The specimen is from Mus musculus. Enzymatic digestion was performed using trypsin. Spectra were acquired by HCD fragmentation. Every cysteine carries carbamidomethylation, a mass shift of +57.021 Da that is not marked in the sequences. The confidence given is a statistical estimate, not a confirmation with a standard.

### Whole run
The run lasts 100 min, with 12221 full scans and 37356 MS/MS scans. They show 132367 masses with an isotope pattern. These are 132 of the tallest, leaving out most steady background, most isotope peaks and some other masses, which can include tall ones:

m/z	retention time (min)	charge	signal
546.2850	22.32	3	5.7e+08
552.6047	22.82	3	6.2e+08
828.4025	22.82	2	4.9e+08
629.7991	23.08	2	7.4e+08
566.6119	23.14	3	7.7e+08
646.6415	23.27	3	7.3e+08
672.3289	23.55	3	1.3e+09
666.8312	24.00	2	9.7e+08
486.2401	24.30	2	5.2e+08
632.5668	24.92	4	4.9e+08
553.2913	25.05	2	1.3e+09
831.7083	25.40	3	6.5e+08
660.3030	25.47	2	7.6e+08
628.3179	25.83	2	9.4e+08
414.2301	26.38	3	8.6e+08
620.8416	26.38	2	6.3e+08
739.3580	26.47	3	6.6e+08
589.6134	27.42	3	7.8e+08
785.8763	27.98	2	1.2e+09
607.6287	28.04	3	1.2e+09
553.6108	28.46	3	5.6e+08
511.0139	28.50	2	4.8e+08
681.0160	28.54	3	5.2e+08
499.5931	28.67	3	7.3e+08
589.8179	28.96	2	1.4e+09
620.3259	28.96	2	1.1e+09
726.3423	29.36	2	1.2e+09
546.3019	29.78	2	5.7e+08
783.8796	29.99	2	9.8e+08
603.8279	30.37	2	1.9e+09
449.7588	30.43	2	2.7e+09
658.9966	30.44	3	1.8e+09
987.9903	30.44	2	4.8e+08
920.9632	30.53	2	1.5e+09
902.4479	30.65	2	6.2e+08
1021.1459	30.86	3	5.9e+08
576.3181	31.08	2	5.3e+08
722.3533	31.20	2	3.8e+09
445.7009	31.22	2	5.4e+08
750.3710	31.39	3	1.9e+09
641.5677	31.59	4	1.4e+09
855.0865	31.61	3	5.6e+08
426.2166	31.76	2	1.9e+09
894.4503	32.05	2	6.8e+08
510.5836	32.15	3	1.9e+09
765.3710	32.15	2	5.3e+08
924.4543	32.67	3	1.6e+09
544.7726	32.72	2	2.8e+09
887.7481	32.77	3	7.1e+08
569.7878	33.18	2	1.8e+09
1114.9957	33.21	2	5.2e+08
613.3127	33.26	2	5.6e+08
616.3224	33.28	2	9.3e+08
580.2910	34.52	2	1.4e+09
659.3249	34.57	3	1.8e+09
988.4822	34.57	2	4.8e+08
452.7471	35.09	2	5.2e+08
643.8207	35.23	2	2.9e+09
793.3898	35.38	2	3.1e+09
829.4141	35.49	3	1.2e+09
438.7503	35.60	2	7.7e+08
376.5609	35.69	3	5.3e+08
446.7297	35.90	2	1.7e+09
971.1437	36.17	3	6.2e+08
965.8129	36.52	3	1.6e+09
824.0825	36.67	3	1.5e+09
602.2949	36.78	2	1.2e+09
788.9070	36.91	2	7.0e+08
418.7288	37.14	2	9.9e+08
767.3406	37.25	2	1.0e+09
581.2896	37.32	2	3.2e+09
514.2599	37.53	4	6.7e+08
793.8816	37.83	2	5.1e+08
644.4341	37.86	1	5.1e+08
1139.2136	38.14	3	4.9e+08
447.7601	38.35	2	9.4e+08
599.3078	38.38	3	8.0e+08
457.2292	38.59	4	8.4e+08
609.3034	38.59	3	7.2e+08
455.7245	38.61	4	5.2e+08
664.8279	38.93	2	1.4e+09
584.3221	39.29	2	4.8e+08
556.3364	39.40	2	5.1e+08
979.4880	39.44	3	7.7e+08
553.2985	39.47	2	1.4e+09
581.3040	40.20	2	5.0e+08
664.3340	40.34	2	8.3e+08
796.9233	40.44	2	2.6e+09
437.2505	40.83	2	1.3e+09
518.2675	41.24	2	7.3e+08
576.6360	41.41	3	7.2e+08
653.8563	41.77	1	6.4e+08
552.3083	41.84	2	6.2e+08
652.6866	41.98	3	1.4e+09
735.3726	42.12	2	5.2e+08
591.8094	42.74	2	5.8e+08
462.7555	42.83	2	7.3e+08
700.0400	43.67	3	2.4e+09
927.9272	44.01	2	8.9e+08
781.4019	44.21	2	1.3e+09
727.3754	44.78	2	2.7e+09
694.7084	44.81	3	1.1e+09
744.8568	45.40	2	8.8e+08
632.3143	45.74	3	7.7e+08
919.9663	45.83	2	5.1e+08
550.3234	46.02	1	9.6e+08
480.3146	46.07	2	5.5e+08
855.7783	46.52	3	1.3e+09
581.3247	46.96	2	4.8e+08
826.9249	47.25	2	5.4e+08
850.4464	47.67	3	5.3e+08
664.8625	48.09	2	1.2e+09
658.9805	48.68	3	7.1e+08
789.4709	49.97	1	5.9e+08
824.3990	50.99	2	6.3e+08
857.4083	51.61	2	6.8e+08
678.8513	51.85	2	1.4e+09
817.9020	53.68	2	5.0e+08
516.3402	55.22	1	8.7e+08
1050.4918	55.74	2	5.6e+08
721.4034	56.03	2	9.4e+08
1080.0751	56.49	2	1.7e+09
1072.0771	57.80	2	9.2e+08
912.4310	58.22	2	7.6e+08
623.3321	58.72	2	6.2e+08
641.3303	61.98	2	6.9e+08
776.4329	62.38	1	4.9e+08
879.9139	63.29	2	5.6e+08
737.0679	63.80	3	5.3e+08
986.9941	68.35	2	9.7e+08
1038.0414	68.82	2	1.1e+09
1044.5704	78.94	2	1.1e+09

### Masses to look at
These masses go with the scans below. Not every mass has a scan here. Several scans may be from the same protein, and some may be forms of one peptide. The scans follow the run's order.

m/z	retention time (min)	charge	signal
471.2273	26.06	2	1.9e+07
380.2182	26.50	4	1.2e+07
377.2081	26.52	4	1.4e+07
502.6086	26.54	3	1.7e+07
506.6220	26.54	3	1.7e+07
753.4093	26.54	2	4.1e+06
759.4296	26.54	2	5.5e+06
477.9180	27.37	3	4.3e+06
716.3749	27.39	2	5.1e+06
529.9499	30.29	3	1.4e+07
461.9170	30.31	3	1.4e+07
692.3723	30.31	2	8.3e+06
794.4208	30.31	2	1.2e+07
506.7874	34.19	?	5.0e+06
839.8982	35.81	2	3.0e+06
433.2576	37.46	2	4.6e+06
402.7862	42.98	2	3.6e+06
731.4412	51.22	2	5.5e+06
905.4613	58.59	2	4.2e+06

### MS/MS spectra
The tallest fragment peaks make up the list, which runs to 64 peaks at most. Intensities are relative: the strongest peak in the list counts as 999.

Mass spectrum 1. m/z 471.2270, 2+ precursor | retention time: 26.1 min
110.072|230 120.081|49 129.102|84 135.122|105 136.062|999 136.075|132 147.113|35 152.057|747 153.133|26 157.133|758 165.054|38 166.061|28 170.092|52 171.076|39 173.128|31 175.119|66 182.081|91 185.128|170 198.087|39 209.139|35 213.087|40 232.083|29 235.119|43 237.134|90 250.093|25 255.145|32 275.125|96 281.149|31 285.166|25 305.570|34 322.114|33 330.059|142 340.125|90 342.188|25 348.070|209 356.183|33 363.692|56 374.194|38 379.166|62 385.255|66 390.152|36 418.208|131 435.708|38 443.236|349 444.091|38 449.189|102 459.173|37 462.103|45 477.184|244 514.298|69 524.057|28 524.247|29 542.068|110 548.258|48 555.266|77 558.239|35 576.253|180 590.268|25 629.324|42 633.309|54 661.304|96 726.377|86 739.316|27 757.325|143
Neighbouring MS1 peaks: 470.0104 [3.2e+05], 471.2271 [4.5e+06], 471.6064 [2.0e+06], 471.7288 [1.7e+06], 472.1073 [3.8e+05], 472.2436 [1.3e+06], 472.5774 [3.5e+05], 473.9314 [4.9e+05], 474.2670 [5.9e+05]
Interpreted peaks: 182.081 [y1], 281.149 [y2], 418.208 [y3], 555.266 [y4], 757.325 [y6], 379.166 [y6(2+)], 435.708 [y7(2+)], 185.128 [b2], 524.247 [b5], 661.304 [b6], 739.316 [y6-18], 157.133 [a2], 633.309 [a6], 322.114 [SDH-18 internal], 340.125 [SDH internal], 374.194 [HHV internal], 390.152 [DHH internal], 477.184 [SDHH internal], 110.072 [imm H], 136.075 [imm Y]
Peptide call: ALSDHHVY
Posterior probability: 99%

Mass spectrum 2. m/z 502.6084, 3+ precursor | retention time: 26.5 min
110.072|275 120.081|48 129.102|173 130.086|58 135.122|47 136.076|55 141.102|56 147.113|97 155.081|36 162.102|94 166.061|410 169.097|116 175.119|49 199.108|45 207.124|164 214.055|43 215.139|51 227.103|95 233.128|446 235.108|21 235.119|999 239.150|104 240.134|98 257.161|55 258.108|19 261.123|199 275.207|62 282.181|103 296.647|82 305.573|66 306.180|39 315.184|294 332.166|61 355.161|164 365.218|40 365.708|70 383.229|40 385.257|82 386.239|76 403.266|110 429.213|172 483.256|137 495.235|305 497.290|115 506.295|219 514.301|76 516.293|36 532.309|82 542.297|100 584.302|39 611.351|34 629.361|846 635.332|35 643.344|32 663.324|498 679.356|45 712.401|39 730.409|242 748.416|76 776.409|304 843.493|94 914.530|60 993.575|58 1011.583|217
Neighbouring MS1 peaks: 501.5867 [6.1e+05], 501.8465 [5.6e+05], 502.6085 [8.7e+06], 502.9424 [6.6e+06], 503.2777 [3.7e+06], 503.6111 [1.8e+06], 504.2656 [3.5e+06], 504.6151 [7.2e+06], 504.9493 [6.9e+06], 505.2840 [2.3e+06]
Interpreted peaks: 147.113 [y1], 275.207 [y2], 403.266 [y3], 532.309 [y4], 629.361 [y5], 315.184 [y5(2+)], 730.409 [y6], 365.708 [y6(2+)], 843.493 [y7], 914.530 [y8], 1011.583 [y9], 506.295 [y9(2+)], 235.119 [b2], 495.235 [b4], 296.647 [b5(2+)], 663.324 [b6], 776.409 [b7], 129.102 [y1-18], 130.086 [y1-17], 385.257 [y3-18], 386.239 [y3-17], 514.301 [y4-18], 611.351 [y5-18], 306.180 [y5-18(2+)], 712.401 [y6-18], 993.575 [y9-18], 497.290 [y9-18(2+)], 207.124 [a2], 635.332 [a6], 748.416 [a7], 141.102 [PA-28 internal], 169.097 [PA internal], 199.108 [TP internal], 215.139 [LT internal], 227.103 [PE internal], 233.128 [PY-28 internal], 257.161 [QK internal], 258.108 [EQ internal], 261.123 [PY internal], 282.181 [PAL internal], 355.161 [PEQ internal], 383.229 [PALT internal], 429.213 [PYPA internal], 483.256 [PEQK internal], 542.297 [PYPAL internal], 643.344 [PYPALT internal], 110.072 [imm H], 136.076 [imm Y]
Peptide call: PHPYPALTPEQKK
Posterior probability: 99%

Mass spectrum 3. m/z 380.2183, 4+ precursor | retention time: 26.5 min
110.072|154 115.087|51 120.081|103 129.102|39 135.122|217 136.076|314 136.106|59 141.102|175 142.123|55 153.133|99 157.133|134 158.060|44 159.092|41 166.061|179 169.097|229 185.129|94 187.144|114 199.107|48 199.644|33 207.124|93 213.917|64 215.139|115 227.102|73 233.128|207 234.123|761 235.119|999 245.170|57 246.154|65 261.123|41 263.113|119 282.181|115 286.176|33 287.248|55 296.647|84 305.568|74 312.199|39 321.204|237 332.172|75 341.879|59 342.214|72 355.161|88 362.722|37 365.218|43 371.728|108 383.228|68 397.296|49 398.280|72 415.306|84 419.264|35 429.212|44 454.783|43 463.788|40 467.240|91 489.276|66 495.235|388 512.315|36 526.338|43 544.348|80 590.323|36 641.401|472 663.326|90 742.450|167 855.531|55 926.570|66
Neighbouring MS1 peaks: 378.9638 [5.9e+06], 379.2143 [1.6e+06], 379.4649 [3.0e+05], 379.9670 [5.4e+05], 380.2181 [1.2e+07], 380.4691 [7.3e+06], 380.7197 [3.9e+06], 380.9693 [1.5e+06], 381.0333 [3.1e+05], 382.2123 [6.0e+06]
Against scan 2, this peptide measures about 12.04 Da heavier. The peaks in common include scan 2's b2, b4, b5(2+) and b6. Shifted by that mass, divided by the ion's charge: that scan's y2 to 287.248, y3 to 415.306, y4 to 544.348, y5 to 641.401, y5(2+) to 321.204.
Interpreted peaks: 153.133 [y1], 287.248 [y2], 415.306 [y3], 544.348 [y4], 641.401 [y5], 321.204 [y5(2+)], 742.450 [y6], 371.728 [y6(2+)], 855.531 [y7], 926.570 [y8], 463.788 [y8(2+)], 512.315 [y9(2+)], 341.879 [y9(3+)], 235.119 [b2], 332.172 [b3], 495.235 [b4], 296.647 [b5(2+)], 663.326 [b6], 135.122 [y1-18], 136.106 [y1-17], 397.296 [y3-18], 398.280 [y3-17], 199.644 [y3-17(2+)], 526.338 [y4-18], 312.199 [y5-18(2+)], 362.722 [y6-18(2+)], 419.264 [y7-18(2+)], 454.783 [y8-18(2+)], 207.124 [a2], 467.240 [a4], 141.102 [PA-28 internal], 157.133 [AL-28 internal], 169.097 [PA internal], 185.129 [AL internal], 187.144 [LT-28 internal], 199.107 [TP internal], 215.139 [LT internal], 227.102 [PE internal], 233.128 [PY-28 internal], 261.123 [PY internal], 282.181 [PAL internal], 286.176 [ALT internal], 355.161 [PEQ internal], 383.228 [PALT internal], 429.212 [PYPA internal], 489.276 [PEQK[Label:13C(6)] internal], 110.072 [imm H], 136.076 [imm Y], 342.214 [y9(3+) M+1]
Peptide call: PHPYPALTPEQK[Label:13C(6)]K[Label:13C(6)]
Posterior probability: 99%

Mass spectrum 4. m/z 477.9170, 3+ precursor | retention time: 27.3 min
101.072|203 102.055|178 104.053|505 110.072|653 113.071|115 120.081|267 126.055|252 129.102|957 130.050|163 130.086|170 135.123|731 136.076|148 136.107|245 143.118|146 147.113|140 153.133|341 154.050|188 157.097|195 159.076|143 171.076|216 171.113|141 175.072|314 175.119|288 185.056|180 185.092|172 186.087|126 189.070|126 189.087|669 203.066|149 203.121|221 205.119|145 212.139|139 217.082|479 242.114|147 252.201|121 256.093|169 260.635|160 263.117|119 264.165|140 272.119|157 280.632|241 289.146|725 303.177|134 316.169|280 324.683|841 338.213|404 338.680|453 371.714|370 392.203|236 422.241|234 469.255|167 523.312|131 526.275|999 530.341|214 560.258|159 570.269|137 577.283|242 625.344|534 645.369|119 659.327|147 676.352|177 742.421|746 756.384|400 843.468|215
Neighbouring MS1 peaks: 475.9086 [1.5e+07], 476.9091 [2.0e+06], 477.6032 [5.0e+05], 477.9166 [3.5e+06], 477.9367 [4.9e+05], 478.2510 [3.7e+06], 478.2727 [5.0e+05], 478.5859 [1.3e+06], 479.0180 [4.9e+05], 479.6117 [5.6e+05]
Interpreted peaks: 175.119 [y1], 530.341 [y4], 645.369 [y5], 742.421 [y6], 371.714 [y6(2+)], 843.468 [y7], 422.241 [y7(2+)], 217.082 [b2], 189.087 [a2], 101.072 [imm Q], 102.055 [imm E]
Peptide call: SETTGLTPDQVKR
Posterior probability: 99%

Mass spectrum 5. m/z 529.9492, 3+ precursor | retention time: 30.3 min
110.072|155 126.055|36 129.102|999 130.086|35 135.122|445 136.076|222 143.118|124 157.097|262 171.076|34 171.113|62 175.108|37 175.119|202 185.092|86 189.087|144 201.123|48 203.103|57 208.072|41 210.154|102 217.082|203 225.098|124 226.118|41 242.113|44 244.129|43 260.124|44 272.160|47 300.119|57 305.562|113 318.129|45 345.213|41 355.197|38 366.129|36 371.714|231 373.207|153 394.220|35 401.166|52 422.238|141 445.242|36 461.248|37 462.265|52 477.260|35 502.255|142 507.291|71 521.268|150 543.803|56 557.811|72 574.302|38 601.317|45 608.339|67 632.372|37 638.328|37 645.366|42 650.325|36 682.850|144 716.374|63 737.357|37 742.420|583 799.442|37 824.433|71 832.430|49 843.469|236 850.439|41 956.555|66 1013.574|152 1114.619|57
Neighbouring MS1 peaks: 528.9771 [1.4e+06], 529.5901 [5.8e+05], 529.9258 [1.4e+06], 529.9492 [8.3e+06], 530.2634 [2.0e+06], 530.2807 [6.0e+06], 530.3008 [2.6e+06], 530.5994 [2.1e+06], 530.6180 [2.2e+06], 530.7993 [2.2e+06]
Compared with scan 4, this peptide measures about 156.10 Da heavier. The peaks in common include scan 4's y1, y5, y6, y6(2+), y7 and y7(2+).
Interpreted peaks: 175.119 [y1], 645.366 [y5], 742.420 [y6], 371.714 [y6(2+)], 843.469 [y7], 422.238 [y7(2+)], 956.555 [y8], 1013.574 [y9], 507.291 [y9(2+)], 1114.619 [y10], 557.811 [y10(2+)], 608.339 [y11(2+)], 716.374 [y13(2+)], 157.097 [b2], 244.129 [b3], 226.118 [b3-18], 129.102 [a2], 143.118 [GL-28 internal], 171.113 [GL internal], 175.108 [TT-28 internal], 185.092 [TT-18 internal], 189.087 [SE-28 internal], 203.103 [TT internal], 217.082 [SE internal], 242.113 [TTG-18 internal], 260.124 [TTG internal], 272.160 [TGL internal], 300.119 [SET-18 internal], 318.129 [SET internal], 373.207 [TTGL internal]
Peptide call: GVSETTGLTPDQVKR
Posterior probability: 99%

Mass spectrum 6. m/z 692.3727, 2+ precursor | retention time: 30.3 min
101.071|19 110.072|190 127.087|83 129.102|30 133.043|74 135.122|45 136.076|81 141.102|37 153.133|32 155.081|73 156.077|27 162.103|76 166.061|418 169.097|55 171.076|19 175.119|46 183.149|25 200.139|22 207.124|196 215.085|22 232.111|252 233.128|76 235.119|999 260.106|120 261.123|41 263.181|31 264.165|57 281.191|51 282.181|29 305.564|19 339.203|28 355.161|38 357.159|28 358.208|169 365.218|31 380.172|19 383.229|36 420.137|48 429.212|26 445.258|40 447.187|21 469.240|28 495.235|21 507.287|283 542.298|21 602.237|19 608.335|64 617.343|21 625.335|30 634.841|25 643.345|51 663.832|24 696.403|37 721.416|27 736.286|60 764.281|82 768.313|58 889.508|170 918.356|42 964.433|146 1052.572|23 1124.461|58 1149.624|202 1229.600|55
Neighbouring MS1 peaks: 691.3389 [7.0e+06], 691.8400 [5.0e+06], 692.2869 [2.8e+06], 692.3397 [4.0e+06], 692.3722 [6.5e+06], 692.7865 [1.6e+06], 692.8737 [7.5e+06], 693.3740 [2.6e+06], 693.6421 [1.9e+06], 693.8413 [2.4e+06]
Compared with scan 3, the neutral mass is about 134.11 Da lighter. Shared peaks include scan 3's b2, b4 and y1. Shifted by that mass, divided by the ion's charge: scan 3's y3 to 281.191 (y2 here), y5 to 507.287 (y4 here), y6 to 608.335 (y5 here), y7 to 721.416 (y6 here), y9(2+) to 445.258 (y8(2+) here).
Interpreted peaks: 153.133 [y1], 281.191 [y2], 507.287 [y4], 608.335 [y5], 721.416 [y6], 889.508 [y8], 445.258 [y8(2+)], 1052.572 [y9], 1149.624 [y10], 235.119 [b2], 495.235 [b4], 135.122 [y1-18], 263.181 [y2-18], 264.165 [y2-17], 634.841 [y11-18(2+)], 207.124 [a2], 141.102 [PA-28 internal], 169.097 [PA internal], 233.128 [PY-28 internal], 261.123 [PY internal], 282.181 [PAL internal], 355.161 [PEQ internal], 383.229 [PALT internal], 429.212 [PYPA internal], 542.298 [PYPAL internal], 643.345 [PYPALT internal], 101.071 [imm Q], 110.072 [imm H], 136.076 [imm Y]
Peptide call: PHPYPALTPEQK[Label:13C(6)]
Posterior probability: 99%

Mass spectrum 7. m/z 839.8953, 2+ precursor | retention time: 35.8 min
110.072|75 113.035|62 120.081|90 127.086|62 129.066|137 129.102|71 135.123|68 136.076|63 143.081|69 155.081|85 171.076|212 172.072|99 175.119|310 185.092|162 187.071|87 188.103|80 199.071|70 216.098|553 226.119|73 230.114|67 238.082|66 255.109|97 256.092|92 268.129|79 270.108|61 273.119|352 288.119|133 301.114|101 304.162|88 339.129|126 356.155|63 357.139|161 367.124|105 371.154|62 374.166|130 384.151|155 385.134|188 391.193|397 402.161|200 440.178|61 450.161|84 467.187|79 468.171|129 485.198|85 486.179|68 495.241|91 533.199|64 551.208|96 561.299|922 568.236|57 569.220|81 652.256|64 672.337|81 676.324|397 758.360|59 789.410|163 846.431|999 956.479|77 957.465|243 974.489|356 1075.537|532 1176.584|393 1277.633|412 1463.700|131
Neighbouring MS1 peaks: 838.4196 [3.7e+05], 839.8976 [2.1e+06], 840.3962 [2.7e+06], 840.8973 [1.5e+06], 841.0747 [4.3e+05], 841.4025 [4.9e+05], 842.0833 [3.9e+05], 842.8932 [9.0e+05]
Interpreted peaks: 175.119 [y1], 304.162 [y2], 391.193 [y3], 561.299 [y5], 676.324 [y6], 789.410 [y7], 846.431 [y8], 974.489 [y9], 1075.537 [y10], 1176.584 [y11], 1277.633 [y12], 1463.700 [y14], 216.098 [b2], 273.119 [b3], 402.161 [b4], 374.166 [y3-17], 956.479 [y9-18], 957.465 [y9-17], 199.071 [b2-17], 255.109 [b3-18], 256.092 [b3-17], 384.151 [b4-18], 385.134 [b4-17], 485.198 [b5-18], 486.179 [b5-17], 188.103 [a2], 172.072 [NG internal], 187.071 [GE internal], 230.114 [TQ internal], 270.108 [GET-18 internal], 288.119 [GET internal], 301.114 [NGE internal]
Peptide call: TNGETTTQGLDGLSER
Posterior probability: 99%

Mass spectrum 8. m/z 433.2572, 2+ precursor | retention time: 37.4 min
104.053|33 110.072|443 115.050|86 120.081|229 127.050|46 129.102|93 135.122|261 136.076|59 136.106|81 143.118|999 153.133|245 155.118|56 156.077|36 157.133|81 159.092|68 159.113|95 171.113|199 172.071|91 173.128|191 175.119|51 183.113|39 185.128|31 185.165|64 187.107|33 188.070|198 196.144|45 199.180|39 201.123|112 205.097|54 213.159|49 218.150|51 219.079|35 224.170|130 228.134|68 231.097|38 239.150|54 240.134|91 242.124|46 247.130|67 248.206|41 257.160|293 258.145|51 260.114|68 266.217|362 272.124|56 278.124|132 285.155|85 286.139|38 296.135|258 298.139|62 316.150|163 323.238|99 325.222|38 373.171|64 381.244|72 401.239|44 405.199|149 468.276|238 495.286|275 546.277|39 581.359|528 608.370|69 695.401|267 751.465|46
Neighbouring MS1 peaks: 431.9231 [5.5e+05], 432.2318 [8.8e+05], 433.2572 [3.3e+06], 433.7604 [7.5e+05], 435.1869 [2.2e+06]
Interpreted peaks: 153.133 [y1], 266.217 [y2], 381.244 [y3], 468.276 [y4], 581.359 [y5], 751.465 [y7], 115.050 [b2], 172.071 [b3], 285.155 [b4], 135.122 [y1-18], 136.106 [y1-17], 248.206 [y2-18], 257.160 [a4], 228.134 [GGI internal], 298.139 [ISD-18 internal], 316.150 [ISD internal]
Peptide call: GGGIISDLK[Label:13C(6)]
Posterior probability: 99%

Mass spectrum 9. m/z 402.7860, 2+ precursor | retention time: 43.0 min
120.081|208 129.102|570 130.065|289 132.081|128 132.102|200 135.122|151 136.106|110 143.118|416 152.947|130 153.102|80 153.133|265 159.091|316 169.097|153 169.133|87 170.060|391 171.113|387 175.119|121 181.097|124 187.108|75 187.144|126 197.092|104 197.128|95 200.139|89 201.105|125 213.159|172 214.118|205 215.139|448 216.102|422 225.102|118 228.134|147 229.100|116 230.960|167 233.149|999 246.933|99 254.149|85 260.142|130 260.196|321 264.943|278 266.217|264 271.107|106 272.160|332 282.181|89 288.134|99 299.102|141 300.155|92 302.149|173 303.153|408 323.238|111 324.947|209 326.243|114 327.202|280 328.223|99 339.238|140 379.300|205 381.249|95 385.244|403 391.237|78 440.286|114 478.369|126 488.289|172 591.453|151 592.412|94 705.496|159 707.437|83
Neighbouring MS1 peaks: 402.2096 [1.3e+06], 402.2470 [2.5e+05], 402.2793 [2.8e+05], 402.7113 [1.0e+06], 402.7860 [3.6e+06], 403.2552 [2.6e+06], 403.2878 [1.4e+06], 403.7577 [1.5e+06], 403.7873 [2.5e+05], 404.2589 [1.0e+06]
Interpreted peaks: 153.133 [y1], 266.217 [y2], 379.300 [y3], 478.369 [y4], 591.453 [y5], 705.496 [y6], 214.118 [b2], 327.202 [b3], 135.122 [y1-18], 136.106 [y1-17], 197.092 [b2-17]
Peptide call: VNLVIIK[Label:13C(6)]
Posterior probability: 90%

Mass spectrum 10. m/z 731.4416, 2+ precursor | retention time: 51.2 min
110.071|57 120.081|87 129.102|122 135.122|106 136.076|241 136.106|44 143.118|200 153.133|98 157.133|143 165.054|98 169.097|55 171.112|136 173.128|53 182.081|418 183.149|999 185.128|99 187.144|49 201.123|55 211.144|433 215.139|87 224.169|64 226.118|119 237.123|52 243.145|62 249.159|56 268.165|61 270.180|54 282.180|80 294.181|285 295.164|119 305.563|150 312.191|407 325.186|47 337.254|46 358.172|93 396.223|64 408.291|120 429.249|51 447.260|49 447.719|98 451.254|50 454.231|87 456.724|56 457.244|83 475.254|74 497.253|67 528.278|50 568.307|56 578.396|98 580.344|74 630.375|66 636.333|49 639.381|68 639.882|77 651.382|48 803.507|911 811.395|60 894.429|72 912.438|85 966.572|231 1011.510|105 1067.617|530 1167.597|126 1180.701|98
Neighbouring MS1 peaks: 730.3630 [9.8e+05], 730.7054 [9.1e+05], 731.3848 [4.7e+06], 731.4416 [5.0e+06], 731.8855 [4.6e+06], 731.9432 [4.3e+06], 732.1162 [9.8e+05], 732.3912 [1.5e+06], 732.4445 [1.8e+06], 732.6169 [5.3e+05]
Interpreted peaks: 153.133 [y1], 224.169 [y2], 337.254 [y3], 408.291 [y4], 578.396 [y6], 803.507 [y8], 966.572 [y9], 1067.617 [y10], 1180.701 [y11], 639.381 [y12(2+)], 185.128 [b2], 282.180 [b3], 135.122 [y1-18], 136.106 [y1-17], 630.375 [y12-18(2+)], 157.133 [a2], 294.181 [PIT-18 internal], 312.191 [PIT internal], 396.223 [PQGL internal], 475.254 [PITY internal], 580.344 [PQGLAL internal], 136.076 [imm Y], 639.882 [y12(2+) M+1]
Peptide call: LAPITYPQGLALAK[Label:13C(6)]
Posterior probability: 99%

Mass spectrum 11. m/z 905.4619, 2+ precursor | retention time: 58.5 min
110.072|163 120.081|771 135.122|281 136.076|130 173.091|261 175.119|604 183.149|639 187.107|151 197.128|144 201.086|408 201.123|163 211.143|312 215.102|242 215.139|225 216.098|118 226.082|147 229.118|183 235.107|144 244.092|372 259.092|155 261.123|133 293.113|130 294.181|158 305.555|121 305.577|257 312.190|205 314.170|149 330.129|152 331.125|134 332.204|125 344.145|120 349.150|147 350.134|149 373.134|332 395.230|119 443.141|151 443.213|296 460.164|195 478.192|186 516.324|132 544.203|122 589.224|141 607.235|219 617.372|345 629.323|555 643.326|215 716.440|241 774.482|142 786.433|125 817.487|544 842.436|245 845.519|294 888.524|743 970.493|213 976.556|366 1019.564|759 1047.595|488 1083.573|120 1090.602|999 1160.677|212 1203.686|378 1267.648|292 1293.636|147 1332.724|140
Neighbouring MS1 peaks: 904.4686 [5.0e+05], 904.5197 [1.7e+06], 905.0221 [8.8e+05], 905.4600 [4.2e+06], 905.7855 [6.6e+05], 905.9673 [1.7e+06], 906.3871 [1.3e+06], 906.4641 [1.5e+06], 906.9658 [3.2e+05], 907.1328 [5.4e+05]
Interpreted peaks: 175.119 [y1], 332.204 [y2], 516.324 [y4], 617.372 [y5], 716.440 [y6], 817.487 [y7], 888.524 [y8], 1019.564 [y9], 1090.602 [y10], 1203.686 [y11], 1332.724 [y12], 235.107 [b2], 349.150 [b3], 478.192 [b4], 607.235 [b5], 589.224 [b5-18], 314.170 [EIA internal], 331.125 [SNE internal], 373.134 [NEE internal], 443.213 [EEIA internal], 460.164 [SNEE internal], 120.081 [imm F]
Peptide call: FSNEEIAMATVTALR[Deamidated]R
Posterior probability: 90%

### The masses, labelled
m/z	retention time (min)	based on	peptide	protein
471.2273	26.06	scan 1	ALSDHHVY	Aldoa (or a close relative)
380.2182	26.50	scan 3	PHPYPALTPEQK[Label:13C(6)]K[Label:13C(6)]	Aldoa
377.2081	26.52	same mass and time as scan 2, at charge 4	PHPYPALTPEQKK	Aldoa
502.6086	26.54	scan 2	PHPYPALTPEQKK	Aldoa
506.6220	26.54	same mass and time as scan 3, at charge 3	PHPYPALTPEQK[Label:13C(6)]K[Label:13C(6)]	Aldoa
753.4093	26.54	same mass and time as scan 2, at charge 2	PHPYPALTPEQKK	Aldoa
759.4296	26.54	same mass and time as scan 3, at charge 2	PHPYPALTPEQK[Label:13C(6)]K[Label:13C(6)]	Aldoa
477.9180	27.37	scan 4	SETTGLTPDQVKR	Atp2a1
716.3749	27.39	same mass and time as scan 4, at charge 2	SETTGLTPDQVKR	Atp2a1
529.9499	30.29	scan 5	GVSETTGLTPDQVKR	Atp2a1
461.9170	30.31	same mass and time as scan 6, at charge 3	PHPYPALTPEQK[Label:13C(6)]	Aldoa
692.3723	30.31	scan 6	PHPYPALTPEQK[Label:13C(6)]	Aldoa
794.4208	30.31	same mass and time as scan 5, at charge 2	GVSETTGLTPDQVKR	Atp2a1
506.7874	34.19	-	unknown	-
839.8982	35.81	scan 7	TNGETTTQGLDGLSER	Aldoa
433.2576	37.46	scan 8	GGGIISDLK[Label:13C(6)]	Cd177
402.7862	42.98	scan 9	VNLVIIK[Label:13C(6)]	Cd177
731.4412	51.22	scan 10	LAPITYPQGLALAK[Label:13C(6)]	Rac2
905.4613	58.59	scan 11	FSNEEIAMATVTALR[Deamidated]R	Aldoa

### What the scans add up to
- Scans 1, 2, 3, 6, 7 and 11: 5 peptides of Fructose-bisphosphate aldolase A (Aldoa, P05064). These scans cover residues 2-14, 119-134, 216-223 and 244-259 of its 364 residues. 1 of the peptides could also come from a close relative.
- Scans 4 and 5: 2 peptides of Sarcoplasmic/endoplasmic reticulum calcium ATPase 1 (Atp2a1, Q8R429). These scans cover residues 17-31 of its 994 residues.
- Scans 8 and 9: 2 peptides of CD177 antigen (Cd177, Q8R2S8). These scans cover residues 69-75 and 544-552 of its 817 residues.